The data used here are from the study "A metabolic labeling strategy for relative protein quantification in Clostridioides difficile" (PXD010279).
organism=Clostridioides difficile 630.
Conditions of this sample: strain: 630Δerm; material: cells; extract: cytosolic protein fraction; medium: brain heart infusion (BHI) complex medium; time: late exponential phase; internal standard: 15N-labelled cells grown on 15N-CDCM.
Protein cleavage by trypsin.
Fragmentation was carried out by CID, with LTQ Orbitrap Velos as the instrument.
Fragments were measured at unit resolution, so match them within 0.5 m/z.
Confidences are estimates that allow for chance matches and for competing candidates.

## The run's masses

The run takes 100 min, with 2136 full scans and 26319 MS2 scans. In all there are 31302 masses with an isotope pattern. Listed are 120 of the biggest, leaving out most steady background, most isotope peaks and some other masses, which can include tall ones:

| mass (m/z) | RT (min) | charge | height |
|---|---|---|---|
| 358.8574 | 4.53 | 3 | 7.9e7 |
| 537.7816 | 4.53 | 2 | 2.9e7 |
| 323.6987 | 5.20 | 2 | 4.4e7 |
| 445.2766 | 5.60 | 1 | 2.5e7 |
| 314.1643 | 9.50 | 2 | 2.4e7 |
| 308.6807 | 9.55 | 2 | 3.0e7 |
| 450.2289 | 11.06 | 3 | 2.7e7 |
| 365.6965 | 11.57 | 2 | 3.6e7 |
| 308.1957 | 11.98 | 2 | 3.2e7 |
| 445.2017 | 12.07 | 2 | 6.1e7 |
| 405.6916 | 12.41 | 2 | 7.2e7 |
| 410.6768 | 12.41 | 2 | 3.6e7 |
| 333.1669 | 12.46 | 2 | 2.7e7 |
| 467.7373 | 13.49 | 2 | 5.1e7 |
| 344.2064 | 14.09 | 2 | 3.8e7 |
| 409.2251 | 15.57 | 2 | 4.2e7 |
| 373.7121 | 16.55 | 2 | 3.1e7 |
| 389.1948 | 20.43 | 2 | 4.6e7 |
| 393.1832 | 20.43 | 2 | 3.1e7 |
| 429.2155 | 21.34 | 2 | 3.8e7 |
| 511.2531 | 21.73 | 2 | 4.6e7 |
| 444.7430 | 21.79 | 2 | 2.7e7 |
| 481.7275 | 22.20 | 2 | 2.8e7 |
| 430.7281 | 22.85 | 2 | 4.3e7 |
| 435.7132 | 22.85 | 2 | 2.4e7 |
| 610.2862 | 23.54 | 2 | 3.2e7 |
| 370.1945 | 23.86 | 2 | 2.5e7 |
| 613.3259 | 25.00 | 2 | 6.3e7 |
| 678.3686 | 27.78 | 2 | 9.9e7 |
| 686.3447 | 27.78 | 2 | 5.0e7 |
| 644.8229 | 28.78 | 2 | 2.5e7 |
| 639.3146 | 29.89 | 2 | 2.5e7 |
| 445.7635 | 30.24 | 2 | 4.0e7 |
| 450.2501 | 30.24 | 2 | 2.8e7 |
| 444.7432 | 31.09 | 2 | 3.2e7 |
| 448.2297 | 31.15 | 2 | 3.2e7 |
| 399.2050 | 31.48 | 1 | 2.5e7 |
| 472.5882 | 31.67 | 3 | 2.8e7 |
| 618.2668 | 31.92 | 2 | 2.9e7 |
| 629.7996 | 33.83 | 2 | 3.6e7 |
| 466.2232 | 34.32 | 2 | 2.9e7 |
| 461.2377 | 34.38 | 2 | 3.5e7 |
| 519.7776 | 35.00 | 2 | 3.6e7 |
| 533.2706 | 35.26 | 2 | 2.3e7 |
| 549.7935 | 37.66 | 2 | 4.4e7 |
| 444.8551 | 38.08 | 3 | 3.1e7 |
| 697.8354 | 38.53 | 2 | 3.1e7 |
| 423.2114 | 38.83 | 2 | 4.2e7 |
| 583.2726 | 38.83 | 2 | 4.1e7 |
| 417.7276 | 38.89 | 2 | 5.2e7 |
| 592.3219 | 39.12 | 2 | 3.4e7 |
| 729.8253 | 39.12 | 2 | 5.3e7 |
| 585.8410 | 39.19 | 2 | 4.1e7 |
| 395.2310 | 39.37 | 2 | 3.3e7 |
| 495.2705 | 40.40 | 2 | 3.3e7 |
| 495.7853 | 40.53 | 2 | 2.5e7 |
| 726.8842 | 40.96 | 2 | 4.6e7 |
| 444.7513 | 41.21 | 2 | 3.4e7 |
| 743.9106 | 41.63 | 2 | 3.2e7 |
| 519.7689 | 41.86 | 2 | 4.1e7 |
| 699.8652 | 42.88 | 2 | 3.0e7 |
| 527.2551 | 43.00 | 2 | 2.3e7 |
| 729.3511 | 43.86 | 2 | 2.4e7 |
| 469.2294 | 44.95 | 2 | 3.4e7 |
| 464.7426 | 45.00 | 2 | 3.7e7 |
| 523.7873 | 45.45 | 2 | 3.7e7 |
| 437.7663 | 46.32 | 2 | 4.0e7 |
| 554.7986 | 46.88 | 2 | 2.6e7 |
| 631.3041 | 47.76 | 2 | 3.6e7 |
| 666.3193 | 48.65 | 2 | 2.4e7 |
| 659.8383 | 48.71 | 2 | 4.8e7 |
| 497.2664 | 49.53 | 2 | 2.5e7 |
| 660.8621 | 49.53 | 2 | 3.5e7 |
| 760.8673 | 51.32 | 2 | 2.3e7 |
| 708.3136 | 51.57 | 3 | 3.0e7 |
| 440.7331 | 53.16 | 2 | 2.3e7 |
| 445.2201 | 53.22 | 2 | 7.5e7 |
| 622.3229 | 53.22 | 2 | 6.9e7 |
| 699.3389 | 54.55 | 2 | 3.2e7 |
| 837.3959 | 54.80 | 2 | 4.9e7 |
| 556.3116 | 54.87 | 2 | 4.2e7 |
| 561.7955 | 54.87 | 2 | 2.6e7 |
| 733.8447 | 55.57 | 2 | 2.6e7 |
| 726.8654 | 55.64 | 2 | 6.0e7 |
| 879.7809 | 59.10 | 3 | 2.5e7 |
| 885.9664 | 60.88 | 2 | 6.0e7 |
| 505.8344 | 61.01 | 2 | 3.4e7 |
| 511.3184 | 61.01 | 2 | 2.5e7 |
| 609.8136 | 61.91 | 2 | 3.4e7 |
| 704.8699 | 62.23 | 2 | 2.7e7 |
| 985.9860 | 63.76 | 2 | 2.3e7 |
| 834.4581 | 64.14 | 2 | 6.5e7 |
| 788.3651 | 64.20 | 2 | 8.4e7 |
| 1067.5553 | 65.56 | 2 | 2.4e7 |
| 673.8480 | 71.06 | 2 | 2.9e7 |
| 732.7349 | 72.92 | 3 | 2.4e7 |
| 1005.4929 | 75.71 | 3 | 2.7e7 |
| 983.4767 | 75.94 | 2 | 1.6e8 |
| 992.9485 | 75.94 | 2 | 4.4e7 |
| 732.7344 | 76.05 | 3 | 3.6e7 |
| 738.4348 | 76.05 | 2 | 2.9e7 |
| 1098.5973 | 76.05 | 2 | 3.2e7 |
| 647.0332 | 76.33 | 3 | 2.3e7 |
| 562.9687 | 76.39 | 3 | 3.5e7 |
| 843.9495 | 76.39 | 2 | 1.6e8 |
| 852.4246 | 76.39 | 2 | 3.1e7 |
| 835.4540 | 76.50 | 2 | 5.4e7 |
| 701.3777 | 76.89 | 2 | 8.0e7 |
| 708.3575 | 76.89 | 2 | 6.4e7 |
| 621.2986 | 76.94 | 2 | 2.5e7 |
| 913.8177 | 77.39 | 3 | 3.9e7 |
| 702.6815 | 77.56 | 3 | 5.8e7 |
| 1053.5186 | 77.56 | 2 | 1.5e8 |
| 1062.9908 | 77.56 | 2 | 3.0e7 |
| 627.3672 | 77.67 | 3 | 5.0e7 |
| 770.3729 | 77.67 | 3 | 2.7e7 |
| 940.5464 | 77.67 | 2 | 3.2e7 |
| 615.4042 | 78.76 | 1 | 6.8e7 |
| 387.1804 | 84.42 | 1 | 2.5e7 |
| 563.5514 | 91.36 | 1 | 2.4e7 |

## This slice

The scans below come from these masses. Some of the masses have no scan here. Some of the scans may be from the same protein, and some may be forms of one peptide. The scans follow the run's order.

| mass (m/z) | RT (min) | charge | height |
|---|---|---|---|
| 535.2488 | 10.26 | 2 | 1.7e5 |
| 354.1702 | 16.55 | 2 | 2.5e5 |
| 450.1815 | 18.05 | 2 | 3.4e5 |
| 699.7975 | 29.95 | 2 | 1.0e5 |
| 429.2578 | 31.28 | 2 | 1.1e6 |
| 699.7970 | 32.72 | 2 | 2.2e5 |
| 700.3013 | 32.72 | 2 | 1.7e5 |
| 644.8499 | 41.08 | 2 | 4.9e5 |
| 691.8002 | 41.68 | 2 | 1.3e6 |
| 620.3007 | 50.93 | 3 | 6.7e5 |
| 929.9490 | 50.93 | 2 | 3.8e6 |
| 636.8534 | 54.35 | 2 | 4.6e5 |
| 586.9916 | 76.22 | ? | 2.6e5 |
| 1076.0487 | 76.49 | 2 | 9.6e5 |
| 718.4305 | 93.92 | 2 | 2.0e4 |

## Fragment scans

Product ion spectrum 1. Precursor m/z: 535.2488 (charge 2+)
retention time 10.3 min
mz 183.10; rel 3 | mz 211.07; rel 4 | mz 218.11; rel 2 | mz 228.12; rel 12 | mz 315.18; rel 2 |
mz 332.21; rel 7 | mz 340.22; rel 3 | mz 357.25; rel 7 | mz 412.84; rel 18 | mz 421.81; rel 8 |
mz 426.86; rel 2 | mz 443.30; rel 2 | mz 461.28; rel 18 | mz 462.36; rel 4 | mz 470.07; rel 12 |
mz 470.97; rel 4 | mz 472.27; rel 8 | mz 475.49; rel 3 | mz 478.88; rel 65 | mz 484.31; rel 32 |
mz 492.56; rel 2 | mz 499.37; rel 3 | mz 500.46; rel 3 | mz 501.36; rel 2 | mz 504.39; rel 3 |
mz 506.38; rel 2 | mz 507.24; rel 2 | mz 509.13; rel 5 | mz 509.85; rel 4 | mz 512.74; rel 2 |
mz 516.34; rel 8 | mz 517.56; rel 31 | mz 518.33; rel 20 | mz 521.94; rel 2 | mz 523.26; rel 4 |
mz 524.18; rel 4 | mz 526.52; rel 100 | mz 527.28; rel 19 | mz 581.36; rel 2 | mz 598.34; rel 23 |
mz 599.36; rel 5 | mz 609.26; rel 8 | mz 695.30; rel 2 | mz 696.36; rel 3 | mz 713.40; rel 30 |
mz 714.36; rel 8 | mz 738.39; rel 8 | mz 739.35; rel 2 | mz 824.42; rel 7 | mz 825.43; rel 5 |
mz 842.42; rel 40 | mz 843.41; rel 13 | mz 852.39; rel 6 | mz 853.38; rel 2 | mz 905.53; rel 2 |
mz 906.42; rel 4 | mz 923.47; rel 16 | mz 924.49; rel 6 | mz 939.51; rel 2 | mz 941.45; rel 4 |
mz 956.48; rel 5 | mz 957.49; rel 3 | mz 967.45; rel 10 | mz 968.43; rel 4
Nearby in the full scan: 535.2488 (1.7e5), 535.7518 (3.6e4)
What each peak is:
y2	218.11
y3	332.21
y4	461.28
y5	598.34
y6	713.40
y7	842.42
y7(2+)	421.81
y8	956.48
y8(2+)	478.88
b2	228.12
b3	357.25
b4	472.27
b5	609.26
b6	738.39
b7	852.39
b8	923.47
y3-NH3	315.18
y4-H2O	443.30
y6-H2O	695.30
y6-NH3	696.36
y7-H2O(2+)	412.84
b2-NH3	211.07
b3-NH3	340.22
b8-NH3	906.42
parent-H2O(2+)	526.52
y4 M+1	462.36
y5 M+1	599.36
y6 M+1	714.36
b6 M+1	739.35
y7 M+1	843.41
b7 M+1	853.38
b8 M+1	924.49
y8 M+1	957.49
Call: LNEDHENAK
Match confidence: 99%
Protein: Low specificity L-threonine aldolase (ltaE, Q182T0)

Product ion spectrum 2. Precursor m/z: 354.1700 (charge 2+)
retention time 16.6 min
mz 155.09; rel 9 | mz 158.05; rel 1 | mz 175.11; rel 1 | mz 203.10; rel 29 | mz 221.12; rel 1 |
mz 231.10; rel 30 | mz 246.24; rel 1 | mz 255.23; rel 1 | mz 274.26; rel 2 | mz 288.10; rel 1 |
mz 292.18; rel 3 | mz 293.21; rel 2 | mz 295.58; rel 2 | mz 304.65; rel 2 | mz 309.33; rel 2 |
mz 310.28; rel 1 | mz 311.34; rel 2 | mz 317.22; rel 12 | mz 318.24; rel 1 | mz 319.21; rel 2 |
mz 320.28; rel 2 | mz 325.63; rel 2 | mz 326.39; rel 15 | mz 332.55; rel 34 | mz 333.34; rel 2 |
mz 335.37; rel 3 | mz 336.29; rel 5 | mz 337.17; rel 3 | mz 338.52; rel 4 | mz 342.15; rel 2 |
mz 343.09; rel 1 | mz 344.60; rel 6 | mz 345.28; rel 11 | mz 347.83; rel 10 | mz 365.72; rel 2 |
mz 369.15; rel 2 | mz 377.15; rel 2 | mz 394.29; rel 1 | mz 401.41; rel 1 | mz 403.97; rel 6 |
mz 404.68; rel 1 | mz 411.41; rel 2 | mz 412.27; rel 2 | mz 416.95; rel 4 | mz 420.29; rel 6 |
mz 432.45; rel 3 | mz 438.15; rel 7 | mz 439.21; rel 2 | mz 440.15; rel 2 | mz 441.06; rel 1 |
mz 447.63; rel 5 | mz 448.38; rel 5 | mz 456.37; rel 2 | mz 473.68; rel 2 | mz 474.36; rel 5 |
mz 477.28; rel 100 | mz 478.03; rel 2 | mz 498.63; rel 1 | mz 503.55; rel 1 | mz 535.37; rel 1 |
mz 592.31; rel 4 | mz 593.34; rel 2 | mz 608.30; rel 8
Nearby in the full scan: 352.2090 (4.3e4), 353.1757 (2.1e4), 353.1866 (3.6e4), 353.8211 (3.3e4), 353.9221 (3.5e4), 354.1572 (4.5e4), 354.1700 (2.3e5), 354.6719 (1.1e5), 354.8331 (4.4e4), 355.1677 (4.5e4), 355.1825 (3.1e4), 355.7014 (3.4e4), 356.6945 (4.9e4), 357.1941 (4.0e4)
What each peak is:
y4	420.29
y5	477.28
y6	608.30
b2	231.10
a2	203.10
a4	317.22
Call: VMGGGMR
Match confidence: 98%
Protein: Low specificity L-threonine aldolase (ltaE, Q182T0)

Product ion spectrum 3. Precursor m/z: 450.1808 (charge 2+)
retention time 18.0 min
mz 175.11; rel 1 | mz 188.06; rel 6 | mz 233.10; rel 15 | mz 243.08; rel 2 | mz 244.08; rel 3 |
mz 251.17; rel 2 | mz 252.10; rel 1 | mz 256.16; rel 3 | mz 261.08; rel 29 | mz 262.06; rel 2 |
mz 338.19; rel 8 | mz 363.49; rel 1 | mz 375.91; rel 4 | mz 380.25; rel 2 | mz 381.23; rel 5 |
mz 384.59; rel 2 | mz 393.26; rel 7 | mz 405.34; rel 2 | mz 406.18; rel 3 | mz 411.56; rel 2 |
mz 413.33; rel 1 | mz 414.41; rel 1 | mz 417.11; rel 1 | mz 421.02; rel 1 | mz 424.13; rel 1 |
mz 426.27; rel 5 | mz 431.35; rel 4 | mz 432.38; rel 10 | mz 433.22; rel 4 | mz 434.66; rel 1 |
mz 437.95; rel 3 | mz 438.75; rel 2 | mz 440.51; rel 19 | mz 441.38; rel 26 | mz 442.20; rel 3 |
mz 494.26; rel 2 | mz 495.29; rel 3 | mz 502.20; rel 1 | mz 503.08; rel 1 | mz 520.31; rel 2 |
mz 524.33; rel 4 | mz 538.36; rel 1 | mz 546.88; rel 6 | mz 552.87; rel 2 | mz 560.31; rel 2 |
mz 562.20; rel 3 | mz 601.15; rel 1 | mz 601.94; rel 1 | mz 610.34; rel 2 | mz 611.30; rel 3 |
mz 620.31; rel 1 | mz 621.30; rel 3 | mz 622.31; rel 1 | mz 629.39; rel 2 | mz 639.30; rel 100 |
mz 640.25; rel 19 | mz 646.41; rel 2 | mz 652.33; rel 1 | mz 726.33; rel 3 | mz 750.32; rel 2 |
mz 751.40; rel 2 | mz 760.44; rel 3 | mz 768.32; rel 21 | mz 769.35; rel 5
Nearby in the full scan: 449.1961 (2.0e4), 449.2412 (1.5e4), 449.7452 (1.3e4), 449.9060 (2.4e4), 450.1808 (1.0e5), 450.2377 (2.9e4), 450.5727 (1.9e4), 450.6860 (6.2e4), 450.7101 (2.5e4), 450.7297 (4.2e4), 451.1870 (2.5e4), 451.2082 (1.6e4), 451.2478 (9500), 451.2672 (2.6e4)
What each peak is:
y2	338.19
y4	524.33
y5	639.30
y6	768.32
b2	261.08
b5	562.20
y5-H2O	621.30
y6-H2O	750.32
a2	233.10
parent-H2O(2+)	441.38
y5 M+1	640.25
y6 M+1	769.35
Call: MEN[+0.9840]GEYR
Match confidence: 99%
Protein: Low specificity L-threonine aldolase (ltaE, Q182T0)

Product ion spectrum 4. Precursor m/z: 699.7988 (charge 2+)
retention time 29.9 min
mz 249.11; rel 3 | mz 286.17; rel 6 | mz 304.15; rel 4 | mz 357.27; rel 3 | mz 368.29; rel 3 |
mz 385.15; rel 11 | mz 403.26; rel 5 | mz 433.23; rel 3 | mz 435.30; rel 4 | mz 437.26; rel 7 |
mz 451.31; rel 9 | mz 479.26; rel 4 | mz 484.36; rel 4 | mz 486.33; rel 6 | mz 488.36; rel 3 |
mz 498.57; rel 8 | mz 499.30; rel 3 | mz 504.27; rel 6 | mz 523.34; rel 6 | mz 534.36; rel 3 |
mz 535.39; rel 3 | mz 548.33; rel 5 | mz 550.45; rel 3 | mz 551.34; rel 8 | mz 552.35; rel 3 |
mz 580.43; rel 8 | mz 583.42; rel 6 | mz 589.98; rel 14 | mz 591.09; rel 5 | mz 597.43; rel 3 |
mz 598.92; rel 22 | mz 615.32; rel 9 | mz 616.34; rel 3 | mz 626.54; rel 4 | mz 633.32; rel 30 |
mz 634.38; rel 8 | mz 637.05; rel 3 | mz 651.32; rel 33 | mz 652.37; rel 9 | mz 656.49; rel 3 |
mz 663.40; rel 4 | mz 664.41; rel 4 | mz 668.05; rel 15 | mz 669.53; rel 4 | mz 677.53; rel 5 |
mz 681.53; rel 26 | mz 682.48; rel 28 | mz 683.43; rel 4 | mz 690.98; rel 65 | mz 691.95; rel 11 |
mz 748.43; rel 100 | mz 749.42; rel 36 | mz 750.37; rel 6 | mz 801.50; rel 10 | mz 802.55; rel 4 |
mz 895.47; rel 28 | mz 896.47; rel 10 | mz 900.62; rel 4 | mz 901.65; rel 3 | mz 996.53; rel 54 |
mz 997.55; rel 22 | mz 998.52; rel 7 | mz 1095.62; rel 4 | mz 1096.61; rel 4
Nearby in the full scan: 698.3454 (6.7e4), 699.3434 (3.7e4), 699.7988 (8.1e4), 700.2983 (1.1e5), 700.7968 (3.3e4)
What each peak is:
y3	435.30
y4	550.45
y6	748.43
y7	895.47
y8	996.53
y9	1095.62
y9(2+)	548.33
y10(2+)	598.92
y11(2+)	656.49
b3	304.15
b4	403.26
b5	504.27
y10-H2O(2+)	589.98
b3-H2O	286.17
b4-H2O	385.15
b5-H2O	486.33
b6-H2O or y5-H2O	633.32
y5 or b6	651.32
parent-H2O(2+)	690.98
y6 M+1	749.42
y7 M+1	896.47
y8 M+1	997.55
Call: SDTVTM[+15.9949]PTDEMR
Match confidence: 99%
Protein: Low specificity L-threonine aldolase (ltaE, Q182T0)

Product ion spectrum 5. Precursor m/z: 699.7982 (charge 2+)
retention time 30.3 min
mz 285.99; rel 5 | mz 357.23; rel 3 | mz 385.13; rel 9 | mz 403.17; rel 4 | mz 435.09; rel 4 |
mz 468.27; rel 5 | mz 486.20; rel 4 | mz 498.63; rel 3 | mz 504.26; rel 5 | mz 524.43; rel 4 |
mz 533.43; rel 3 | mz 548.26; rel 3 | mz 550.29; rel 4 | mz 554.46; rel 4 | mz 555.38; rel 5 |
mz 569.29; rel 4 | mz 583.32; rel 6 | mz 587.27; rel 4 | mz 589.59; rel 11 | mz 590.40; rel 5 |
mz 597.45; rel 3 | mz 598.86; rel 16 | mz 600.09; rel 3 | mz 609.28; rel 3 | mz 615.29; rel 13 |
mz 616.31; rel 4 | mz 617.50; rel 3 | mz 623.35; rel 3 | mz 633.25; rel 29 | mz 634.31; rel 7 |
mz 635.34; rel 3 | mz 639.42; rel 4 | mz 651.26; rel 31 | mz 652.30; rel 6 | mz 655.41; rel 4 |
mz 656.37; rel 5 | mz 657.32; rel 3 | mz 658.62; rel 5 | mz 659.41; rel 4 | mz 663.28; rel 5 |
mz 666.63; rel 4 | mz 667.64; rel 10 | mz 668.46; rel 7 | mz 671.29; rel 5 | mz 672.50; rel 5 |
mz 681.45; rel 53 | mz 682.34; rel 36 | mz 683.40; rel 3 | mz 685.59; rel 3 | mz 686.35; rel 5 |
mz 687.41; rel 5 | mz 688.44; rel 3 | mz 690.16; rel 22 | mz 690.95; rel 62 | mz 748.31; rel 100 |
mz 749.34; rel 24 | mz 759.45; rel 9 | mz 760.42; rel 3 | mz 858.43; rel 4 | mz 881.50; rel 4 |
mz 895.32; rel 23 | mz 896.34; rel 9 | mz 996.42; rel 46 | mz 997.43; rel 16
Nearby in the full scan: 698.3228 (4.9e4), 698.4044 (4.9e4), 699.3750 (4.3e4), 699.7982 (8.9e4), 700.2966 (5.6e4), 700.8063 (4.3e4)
The same precursor as scan 4 and at about the same time. The peaks in common include scan 4's b4, b5, y4, y6, y7, y8, y9(2+) and y10(2+).
What each peak is:
y4	550.29
y6	748.31
y7	895.32
y8	996.42
y9(2+)	548.26
y10(2+)	598.86
b4	403.17
b5	504.26
b4-H2O	385.13
b5-H2O	486.20
b6-H2O or y5-H2O	633.25
y5 or b6	651.26
parent-H2O(2+)	690.95
y6 M+1	749.34
y7 M+1	896.34
y8 M+1	997.43
Call: SDTVTM[+15.9949]PTDEMR
Match confidence: 99%
Protein: Low specificity L-threonine aldolase (ltaE, Q182T0)

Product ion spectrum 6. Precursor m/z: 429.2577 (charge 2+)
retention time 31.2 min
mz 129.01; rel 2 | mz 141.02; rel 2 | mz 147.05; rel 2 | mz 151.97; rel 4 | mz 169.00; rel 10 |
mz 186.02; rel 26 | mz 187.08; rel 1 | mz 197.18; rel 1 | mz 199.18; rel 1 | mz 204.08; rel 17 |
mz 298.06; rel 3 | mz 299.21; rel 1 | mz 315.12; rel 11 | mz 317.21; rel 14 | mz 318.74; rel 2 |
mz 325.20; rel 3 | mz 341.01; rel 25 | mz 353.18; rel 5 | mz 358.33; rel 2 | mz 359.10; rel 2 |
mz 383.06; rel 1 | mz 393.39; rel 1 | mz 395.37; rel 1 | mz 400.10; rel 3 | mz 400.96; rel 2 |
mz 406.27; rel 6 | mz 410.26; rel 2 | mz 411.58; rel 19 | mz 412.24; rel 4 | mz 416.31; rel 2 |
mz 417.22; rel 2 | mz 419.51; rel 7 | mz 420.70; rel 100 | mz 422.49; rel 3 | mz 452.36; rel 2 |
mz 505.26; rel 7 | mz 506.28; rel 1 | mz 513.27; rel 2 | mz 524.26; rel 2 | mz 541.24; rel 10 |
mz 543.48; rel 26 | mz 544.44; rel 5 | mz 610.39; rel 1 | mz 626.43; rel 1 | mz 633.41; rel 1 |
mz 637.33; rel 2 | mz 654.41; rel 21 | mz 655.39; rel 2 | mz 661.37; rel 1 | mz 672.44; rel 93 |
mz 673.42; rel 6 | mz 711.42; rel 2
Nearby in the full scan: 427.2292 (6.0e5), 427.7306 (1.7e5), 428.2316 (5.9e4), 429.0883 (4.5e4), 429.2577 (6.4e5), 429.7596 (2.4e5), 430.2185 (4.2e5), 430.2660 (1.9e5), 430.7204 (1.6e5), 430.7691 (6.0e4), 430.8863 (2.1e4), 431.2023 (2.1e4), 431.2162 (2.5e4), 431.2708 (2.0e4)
What each peak is:
y2	204.08
y3	317.21
y5	543.48
y6	672.44
b2	186.02
b3	315.12
b5	541.24
b6	654.41
b7	711.42
y1-H2O	129.01
y4-H2O	412.24
b2-NH3	169.00
b3-NH3	298.06
b4-H2O	410.26
b6-NH3	637.33
parent-H2O(2+)	420.70
y5 M+1	544.44
y6 M+1	673.42
Call: GQEIIIGK
Match confidence: 99%
Protein: Low specificity L-threonine aldolase (ltaE, Q182T0)

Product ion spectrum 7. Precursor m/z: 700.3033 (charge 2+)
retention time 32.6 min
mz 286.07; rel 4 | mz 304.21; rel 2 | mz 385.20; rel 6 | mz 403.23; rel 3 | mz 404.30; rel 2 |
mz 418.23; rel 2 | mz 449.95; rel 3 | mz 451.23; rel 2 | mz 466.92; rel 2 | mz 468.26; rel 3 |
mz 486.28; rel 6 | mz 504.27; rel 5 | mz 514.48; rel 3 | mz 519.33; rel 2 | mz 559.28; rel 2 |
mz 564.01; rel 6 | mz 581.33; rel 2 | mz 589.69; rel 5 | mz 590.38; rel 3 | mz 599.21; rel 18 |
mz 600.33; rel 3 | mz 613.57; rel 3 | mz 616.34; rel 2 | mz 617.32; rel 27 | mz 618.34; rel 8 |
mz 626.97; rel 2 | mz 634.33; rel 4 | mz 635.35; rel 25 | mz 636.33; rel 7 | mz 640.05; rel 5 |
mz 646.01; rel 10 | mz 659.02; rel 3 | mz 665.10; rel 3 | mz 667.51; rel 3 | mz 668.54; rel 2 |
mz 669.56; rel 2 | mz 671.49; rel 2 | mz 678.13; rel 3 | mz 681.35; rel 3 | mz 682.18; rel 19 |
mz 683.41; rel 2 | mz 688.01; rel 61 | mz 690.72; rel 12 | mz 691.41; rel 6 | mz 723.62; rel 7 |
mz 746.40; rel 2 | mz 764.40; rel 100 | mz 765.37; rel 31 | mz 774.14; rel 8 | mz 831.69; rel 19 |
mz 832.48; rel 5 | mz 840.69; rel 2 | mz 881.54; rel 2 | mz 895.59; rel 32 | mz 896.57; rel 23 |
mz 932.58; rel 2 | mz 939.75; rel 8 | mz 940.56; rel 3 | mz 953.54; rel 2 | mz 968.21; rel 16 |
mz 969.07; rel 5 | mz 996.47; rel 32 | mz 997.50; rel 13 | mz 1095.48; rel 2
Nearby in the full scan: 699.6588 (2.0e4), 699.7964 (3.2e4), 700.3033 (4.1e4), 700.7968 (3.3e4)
What each peak is:
y3	451.23
y6	764.40
y7	895.59
y8	996.47
y10(2+)	599.21
b4	403.23
b5	504.27
b6	635.35
y6-H2O	746.40
b3-H2O	286.07
b4-H2O	385.20
b5-H2O	486.28
b6-H2O	617.32
parent-H2O(2+)	690.72
b6-H2O M+1	618.34
b6 M+1	636.33
y6 M+1	765.37
y7 M+1	896.57
y8 M+1	997.50
Call: SDTVTMPTDEM[+15.9949]R via the M+1 peak
Match confidence: 90%
Protein: Low specificity L-threonine aldolase (ltaE, Q182T0)

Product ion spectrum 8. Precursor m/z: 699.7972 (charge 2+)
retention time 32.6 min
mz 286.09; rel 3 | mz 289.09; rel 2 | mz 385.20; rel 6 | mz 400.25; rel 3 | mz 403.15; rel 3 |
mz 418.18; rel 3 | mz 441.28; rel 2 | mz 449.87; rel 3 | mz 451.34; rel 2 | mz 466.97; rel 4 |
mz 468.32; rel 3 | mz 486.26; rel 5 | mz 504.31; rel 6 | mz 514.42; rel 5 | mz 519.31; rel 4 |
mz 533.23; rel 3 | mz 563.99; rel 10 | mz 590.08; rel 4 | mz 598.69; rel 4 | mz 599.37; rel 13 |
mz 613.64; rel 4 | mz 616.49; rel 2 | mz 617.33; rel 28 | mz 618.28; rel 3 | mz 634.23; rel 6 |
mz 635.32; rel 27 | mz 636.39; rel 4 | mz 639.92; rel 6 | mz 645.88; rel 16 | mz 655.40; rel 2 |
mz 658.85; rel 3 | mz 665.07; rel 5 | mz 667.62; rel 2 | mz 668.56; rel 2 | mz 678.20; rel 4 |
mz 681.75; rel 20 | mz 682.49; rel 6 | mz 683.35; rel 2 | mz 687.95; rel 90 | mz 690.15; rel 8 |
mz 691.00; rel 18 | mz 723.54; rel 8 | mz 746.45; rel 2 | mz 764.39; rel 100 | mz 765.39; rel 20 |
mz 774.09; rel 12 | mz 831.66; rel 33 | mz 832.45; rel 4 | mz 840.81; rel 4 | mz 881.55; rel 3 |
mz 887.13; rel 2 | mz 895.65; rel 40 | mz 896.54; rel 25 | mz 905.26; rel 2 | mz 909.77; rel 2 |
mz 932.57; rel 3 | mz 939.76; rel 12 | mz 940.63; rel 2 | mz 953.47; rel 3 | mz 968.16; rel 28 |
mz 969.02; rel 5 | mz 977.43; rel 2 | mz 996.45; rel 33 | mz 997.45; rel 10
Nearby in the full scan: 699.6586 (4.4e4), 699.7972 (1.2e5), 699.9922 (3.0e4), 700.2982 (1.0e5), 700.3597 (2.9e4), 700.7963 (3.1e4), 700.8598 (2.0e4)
The same precursor as scan 5, but 2 min later. A modification may sit on another residue here, which would move the fragments between the two sites. The peaks in common include scan 5's b4, b5, y7 and y8.
What each peak is:
y3	451.34
y6	764.39
y7	895.65
y8	996.45
b4	403.15
b5	504.31
b6	635.32
y6-H2O	746.45
b3-H2O	286.09
b4-H2O	385.20
b5-H2O	486.26
b6-H2O	617.33
parent-H2O(2+)	691.00
b6-H2O M+1	618.28
b6 M+1	636.39
y6 M+1	765.39
y7 M+1	896.54
y8 M+1	997.45
Call: SDTVTMPTDEM[+15.9949]R
Match confidence: 99%
Protein: Low specificity L-threonine aldolase (ltaE, Q182T0)

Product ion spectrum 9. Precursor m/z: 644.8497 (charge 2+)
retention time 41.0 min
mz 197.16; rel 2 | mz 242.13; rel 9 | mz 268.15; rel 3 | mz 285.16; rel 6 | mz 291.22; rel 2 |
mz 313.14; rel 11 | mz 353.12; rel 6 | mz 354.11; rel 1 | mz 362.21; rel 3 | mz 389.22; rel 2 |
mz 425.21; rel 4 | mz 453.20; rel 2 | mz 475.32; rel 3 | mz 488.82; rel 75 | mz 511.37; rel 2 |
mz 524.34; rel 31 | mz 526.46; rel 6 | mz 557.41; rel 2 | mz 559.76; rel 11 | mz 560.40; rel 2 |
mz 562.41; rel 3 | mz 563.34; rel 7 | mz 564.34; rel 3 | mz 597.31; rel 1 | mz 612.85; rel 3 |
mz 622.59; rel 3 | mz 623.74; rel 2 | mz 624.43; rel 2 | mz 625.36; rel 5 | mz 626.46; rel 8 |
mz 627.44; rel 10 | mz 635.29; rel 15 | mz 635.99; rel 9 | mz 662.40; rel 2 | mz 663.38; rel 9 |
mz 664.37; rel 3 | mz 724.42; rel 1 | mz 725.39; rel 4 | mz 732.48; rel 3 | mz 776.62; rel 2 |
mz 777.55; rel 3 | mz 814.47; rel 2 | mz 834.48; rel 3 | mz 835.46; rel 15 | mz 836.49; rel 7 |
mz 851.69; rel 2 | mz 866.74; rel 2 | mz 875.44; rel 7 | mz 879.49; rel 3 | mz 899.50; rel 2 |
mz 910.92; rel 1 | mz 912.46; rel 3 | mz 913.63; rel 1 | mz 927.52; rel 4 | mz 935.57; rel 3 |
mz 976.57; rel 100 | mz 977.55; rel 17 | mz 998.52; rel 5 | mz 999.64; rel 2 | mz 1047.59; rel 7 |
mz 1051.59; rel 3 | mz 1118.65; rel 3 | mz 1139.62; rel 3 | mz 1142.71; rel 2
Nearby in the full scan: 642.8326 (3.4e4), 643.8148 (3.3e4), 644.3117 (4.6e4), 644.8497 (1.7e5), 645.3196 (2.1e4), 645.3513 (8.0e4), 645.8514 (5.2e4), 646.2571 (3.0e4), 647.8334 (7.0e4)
What each peak is:
y4	362.21
y5	475.32
y8	732.48
y9	879.49
y10	976.57
y10(2+)	488.82
y11	1047.59
y11(2+)	524.34
y12	1118.65
y12(2+)	559.76
b3	242.13
b4	313.14
b6	557.41
b10	927.52
b11	998.52
a4	285.16
parent-H2O(2+)	635.99
y10 M+1	977.55
b11 M+1	999.64
Call: GLAAPM[+15.9949]GSILAGSK
Match confidence: 99%
Protein: Low specificity L-threonine aldolase (ltaE, Q182T0)

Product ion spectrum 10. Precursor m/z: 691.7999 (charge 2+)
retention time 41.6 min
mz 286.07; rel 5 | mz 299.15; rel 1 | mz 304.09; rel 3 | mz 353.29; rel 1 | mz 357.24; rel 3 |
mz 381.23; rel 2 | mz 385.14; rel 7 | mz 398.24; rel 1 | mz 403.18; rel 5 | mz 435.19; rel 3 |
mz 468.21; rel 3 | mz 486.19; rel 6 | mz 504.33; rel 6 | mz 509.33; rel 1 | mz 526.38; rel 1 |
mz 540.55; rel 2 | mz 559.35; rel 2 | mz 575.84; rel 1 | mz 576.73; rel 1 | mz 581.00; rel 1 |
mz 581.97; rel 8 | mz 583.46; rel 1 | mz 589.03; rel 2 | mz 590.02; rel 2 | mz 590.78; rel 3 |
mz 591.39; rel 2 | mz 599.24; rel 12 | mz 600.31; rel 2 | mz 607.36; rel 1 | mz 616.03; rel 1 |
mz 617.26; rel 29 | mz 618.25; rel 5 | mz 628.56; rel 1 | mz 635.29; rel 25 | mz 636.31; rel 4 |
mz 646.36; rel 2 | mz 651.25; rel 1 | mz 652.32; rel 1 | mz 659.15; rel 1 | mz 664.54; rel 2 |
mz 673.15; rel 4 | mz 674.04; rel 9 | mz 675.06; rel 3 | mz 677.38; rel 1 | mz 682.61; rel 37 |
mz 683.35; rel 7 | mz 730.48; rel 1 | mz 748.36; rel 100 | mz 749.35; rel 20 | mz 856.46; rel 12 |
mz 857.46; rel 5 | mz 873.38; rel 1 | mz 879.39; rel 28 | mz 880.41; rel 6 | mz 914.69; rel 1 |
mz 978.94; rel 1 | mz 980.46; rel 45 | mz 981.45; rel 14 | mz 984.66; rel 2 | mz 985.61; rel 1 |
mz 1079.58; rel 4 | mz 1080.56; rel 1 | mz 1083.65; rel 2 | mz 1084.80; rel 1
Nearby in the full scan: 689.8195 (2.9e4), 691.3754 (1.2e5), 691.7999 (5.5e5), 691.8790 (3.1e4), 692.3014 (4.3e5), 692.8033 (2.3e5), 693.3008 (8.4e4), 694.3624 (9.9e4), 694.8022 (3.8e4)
Against scan 8, this peptide measures about 15.99 Da lighter. Recurring here: scan 8's b4, b5 and b6. Moved by the same mass: that scan's y3 to 435.19, y6 to 748.36, y7 to 879.39, y8 to 980.46.
What each peak is:
y3	435.19
y6	748.36
y7	879.39
y8	980.46
y9	1079.58
y10(2+)	590.78
b3	304.09
b4	403.18
b5	504.33
b6	635.29
b3-H2O	286.07
b4-H2O	385.14
b5-H2O	486.19
b6-H2O	617.26
parent-H2O(2+)	682.61
b6-H2O M+1	618.25
b6 M+1	636.31
y6 M+1	749.35
y7 M+1	880.41
y8 M+1	981.45
y9 M+1	1080.56
Call: SDTVTMPTDEMR
Match confidence: 99%
Protein: Low specificity L-threonine aldolase (ltaE, Q182T0)

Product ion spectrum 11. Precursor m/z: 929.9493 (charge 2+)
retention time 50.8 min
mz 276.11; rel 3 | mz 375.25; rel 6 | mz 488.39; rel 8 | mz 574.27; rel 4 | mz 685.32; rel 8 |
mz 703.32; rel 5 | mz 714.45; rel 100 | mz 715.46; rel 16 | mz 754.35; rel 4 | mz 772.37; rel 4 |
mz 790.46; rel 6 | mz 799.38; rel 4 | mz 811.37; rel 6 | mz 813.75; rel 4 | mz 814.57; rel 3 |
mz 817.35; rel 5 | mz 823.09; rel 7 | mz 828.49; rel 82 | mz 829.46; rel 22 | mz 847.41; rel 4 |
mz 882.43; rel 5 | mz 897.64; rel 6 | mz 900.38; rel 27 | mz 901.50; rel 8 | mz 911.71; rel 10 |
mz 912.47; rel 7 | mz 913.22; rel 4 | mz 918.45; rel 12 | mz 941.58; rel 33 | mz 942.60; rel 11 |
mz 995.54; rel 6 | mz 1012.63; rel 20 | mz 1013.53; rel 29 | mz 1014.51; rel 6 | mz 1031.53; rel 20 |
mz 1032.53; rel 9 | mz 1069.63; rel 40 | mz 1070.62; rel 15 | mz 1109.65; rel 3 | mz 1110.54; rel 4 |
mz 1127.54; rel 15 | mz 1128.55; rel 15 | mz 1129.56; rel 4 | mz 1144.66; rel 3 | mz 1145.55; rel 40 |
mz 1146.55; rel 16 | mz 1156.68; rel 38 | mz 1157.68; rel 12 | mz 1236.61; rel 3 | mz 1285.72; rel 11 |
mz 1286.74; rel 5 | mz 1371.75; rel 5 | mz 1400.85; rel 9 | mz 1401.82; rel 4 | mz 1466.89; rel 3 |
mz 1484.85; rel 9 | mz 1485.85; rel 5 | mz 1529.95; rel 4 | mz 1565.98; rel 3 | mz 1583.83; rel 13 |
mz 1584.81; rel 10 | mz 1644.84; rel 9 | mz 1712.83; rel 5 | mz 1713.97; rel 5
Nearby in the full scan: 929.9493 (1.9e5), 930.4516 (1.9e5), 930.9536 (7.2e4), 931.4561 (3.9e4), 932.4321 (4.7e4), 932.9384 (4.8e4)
What each peak is:
y2	276.11
y3	375.25
y4	488.39
y6	714.45
y7	828.49
y8	941.58
y9	1012.63
y10	1069.63
y11	1156.68
y12	1285.72
y13	1400.85
y15	1644.84
y15(2+)	823.09
b5	574.27
b6	703.32
b7	790.46
b8	847.41
b9	918.45
b10	1031.53
b11	1145.55
b13	1371.75
b14	1484.85
b15	1583.83
b16	1712.83
y9-NH3	995.54
b6-H2O	685.32
b7-H2O	772.37
b9-H2O	900.38
b10-H2O	1013.53
b11-H2O	1127.54
b11-NH3	1128.55
y6 M+1	715.46
y7 M+1	829.46
b9-H2O M+1	901.50
y8 M+1	942.60
b10 M+1	1032.53
y10 M+1	1070.62
b11-NH3 M+1	1129.56
b11 M+1	1146.55
y11 M+1	1157.68
y12 M+1	1286.74
y13 M+1	1401.82
b14 M+1	1485.85
b15 M+1	1584.81
b16 M+1	1713.97
Call: TIDEDESGALNPELVEK
Match confidence: 99%
Protein: Low specificity L-threonine aldolase (ltaE, Q182T0)

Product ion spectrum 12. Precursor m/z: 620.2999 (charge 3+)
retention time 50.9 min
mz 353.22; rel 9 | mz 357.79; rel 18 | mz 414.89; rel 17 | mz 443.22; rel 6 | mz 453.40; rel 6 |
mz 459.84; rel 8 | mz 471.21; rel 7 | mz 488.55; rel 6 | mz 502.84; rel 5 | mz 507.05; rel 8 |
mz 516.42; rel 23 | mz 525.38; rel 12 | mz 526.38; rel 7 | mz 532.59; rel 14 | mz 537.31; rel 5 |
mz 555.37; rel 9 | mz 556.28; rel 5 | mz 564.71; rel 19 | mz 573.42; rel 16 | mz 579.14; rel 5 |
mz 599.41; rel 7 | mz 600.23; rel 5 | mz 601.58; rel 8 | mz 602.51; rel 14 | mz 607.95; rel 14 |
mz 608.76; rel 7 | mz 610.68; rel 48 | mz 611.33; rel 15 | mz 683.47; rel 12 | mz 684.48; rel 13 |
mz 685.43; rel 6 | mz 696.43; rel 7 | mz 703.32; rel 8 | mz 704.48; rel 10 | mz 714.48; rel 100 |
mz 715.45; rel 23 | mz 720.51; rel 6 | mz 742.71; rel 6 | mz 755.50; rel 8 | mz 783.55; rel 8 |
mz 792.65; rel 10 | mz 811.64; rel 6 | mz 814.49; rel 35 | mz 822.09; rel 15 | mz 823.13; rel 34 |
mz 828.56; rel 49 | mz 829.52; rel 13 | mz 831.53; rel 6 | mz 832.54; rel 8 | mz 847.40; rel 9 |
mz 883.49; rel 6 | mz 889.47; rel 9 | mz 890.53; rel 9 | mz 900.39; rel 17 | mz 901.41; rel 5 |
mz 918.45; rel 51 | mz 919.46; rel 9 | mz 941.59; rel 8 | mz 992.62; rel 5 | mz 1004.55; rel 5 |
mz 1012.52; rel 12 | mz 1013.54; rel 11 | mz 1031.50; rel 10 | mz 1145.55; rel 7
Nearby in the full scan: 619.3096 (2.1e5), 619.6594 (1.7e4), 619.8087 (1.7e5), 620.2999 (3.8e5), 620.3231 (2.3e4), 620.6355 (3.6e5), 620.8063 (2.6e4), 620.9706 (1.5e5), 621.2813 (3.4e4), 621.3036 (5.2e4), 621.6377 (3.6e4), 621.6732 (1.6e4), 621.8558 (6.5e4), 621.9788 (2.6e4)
Same neutral mass as scan 11, at another charge and at about the same time. Shared peaks include that scan's b9, b10, b11, y6, y7, y8, y9 and y15(2+).
What each peak is:
y6	714.48
y6(2+)	357.79
y7	828.56
y7(2+)	414.89
y8	941.59
y9	1012.52
y9(2+)	507.05
y11(2+)	579.14
y15(2+)	823.13
b6	703.32
b8	847.40
b9	918.45
b9(2+)	459.84
b10	1031.50
b10(2+)	516.42
b11	1145.55
b11(2+)	573.42
b15(2+)	792.65
y5-H2O	599.41
y6-H2O	696.43
b9-H2O	900.39
b15-H2O(2+)	783.55
y6 M+1	715.45
y7 M+1	829.52
b9-H2O M+1	901.41
b9 M+1	919.46
Call: TIDEDESGALNPELVEK
Match confidence: 90%
Protein: Low specificity L-threonine aldolase (ltaE, Q182T0)

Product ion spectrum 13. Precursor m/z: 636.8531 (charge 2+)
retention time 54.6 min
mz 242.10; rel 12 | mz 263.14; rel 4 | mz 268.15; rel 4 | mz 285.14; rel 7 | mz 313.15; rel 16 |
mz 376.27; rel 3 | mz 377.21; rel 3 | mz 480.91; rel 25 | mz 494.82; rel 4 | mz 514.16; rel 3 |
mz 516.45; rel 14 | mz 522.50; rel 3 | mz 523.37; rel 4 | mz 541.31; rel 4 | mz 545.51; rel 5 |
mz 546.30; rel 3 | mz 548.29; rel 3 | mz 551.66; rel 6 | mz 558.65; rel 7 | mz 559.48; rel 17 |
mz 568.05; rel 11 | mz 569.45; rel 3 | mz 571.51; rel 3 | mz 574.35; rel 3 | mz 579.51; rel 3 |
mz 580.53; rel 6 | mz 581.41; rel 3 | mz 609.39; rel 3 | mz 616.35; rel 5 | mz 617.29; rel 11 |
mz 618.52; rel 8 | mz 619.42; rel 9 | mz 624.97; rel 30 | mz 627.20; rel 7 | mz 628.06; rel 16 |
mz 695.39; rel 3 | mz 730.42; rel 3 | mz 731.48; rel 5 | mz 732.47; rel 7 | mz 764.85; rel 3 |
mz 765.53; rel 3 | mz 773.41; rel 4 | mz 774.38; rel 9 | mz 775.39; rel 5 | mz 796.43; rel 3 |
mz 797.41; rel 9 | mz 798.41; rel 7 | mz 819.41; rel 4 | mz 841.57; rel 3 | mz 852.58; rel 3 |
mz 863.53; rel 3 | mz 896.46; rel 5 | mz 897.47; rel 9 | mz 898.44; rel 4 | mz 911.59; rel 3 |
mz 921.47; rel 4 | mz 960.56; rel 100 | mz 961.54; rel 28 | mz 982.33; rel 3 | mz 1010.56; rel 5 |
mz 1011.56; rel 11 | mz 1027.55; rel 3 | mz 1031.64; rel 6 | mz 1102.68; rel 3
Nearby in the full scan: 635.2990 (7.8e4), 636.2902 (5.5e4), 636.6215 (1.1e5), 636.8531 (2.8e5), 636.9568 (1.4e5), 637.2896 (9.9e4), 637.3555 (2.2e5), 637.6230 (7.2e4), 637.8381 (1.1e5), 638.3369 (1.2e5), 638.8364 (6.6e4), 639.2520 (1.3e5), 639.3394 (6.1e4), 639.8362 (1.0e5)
Against scan 9, the neutral mass is about 15.99 Da lighter. The peaks in common include that scan's b3, b4 and y8. Shifted by that mass, divided by the ion's charge: scan 9's b6 to 541.31, b10 to 911.59, y9 to 863.53, y10 to 960.56, y10(2+) to 480.91.
What each peak is:
y8	732.47
y9	863.53
y10	960.56
y10(2+)	480.91
y11	1031.64
y11(2+)	516.45
y12	1102.68
b3	242.10
b4	313.15
b6	541.31
b10	911.59
b6-H2O	523.37
a4	285.14
a12	1011.56
parent-H2O(2+)	628.06
y10 M+1	961.54
Call: GLAAPMGSILAGSK
Match confidence: 99%
Protein: Low specificity L-threonine aldolase (ltaE, Q182T0)

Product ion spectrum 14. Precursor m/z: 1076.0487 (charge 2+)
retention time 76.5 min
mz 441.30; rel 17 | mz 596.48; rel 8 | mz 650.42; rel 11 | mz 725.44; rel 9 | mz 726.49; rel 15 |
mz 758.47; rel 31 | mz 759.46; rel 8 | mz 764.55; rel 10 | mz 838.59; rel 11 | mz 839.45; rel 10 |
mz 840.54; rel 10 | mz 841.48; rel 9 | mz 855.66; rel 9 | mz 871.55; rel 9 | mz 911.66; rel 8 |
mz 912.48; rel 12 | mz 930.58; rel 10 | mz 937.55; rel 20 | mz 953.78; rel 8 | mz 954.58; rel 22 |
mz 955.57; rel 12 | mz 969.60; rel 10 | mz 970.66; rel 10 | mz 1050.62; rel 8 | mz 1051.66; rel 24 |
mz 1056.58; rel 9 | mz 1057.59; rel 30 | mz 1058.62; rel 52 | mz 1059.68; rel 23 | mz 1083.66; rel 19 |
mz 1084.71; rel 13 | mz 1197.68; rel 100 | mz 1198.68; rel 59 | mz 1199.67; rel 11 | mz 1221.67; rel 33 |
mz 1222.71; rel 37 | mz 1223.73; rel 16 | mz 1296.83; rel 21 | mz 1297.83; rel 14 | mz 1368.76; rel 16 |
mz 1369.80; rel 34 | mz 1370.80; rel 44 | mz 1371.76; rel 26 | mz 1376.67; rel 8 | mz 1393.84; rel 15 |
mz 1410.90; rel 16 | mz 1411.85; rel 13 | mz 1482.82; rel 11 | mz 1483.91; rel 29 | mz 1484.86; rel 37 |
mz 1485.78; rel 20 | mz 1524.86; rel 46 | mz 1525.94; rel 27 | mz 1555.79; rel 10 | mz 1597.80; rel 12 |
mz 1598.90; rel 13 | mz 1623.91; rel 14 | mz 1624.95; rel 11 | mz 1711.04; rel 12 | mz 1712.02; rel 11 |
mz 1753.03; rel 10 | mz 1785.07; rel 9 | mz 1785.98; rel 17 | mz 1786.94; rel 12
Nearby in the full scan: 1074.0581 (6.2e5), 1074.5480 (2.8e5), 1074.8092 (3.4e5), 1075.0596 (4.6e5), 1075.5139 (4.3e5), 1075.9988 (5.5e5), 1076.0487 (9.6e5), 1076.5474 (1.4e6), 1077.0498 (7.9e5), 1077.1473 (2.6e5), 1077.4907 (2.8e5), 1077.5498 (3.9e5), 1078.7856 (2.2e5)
What each peak is:
y3	441.30
y6	758.47
y7	871.55
y9	1083.66
y10	1197.68
y11	1296.83
y12	1410.90
y13	1524.86
y14	1623.91
y15	1753.03
b9	954.58
b13	1393.84
b16	1711.04
y8-NH3	969.60
b8-NH3	838.59
b9-NH3	937.55
b10-H2O	1050.62
b10-NH3	1051.66
b13-NH3	1376.67
y6 M+1	759.46
b9 M+1	955.57
y9 M+1	1084.71
y10 M+1	1198.68
y11 M+1	1297.83
y12 M+1	1411.85
y13 M+1	1525.94
y14 M+1	1624.95
b16 M+1	1712.02
Call: IDGIEVNNVNPDISMVFFK
Match confidence: 90%
Protein: Low specificity L-threonine aldolase (ltaE, Q182T0)

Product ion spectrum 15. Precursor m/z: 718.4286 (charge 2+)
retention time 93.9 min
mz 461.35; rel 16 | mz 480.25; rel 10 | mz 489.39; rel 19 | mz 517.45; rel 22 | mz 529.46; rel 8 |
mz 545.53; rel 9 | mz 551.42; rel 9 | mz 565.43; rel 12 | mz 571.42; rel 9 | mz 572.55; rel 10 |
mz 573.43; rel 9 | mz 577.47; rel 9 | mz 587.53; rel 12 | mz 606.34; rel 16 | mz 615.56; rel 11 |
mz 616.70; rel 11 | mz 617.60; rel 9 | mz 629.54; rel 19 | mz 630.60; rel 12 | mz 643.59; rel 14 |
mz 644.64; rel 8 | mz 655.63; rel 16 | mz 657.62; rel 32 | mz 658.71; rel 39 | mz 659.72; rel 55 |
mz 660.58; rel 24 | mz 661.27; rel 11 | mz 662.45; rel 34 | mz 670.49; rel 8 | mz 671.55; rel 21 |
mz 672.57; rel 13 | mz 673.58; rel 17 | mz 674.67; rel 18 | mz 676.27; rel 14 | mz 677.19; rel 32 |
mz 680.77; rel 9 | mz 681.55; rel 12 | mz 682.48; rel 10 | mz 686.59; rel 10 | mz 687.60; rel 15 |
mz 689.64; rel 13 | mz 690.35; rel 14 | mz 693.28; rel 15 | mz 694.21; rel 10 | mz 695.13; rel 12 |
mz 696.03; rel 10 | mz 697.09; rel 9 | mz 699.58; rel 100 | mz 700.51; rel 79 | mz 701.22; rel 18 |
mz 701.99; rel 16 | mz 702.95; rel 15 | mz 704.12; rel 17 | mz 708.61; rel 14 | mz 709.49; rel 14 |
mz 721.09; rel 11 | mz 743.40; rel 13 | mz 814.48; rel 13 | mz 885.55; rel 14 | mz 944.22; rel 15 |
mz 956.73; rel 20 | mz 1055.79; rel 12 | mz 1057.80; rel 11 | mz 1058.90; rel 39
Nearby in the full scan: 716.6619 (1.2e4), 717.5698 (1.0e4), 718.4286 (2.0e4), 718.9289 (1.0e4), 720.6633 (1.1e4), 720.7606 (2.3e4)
What each peak is:
y6	686.59
y7	743.40
y8	814.48
y9	885.55
y10	956.73
y11	1055.79
b5	480.25
b6	551.42
b8	693.28
parent-H2O(2+)	709.49
Call: [-17.0265]-QVGIVAAAGIIAIEK
Match confidence: 90%
Protein: Low specificity L-threonine aldolase (ltaE, Q182T0)

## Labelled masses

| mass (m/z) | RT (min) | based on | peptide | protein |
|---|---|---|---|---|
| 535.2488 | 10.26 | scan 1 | LNEDHENAK | ltaE |
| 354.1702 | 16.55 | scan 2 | VMGGGMR | ltaE |
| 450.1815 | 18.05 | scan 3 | MEN[+0.9840]GEYR | ltaE |
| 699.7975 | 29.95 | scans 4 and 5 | SDTVTM[+15.9949]PTDEMR | ltaE |
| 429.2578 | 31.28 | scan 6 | GQEIIIGK | ltaE |
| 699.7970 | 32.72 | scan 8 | SDTVTMPTDEM[+15.9949]R | ltaE |
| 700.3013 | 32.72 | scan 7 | SDTVTMPTDEM[+15.9949]R via the M+1 peak | ltaE |
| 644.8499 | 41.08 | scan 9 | GLAAPM[+15.9949]GSILAGSK | ltaE |
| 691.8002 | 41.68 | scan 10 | SDTVTMPTDEMR | ltaE |
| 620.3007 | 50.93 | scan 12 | TIDEDESGALNPELVEK | ltaE |
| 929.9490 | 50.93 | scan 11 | TIDEDESGALNPELVEK | ltaE |
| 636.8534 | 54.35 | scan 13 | GLAAPMGSILAGSK | ltaE |
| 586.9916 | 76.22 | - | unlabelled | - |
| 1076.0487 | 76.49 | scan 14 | IDGIEVNNVNPDISMVFFK | ltaE |
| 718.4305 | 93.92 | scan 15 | [-17.0265]-QVGIVAAAGIIAIEK | ltaE |

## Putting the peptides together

- Scans 1, 2, 3, 4, 5, 6, 7, 8, 9, 10, 11, 12, 13, 14 and 15: 9 peptides of Low specificity L-threonine aldolase (ltaE, Q182T0). These scans cover residues 8-19, 75-82, 104-120, 201-214, 226-247, 252-260, 269-287 and 312-318 of its 344 residues.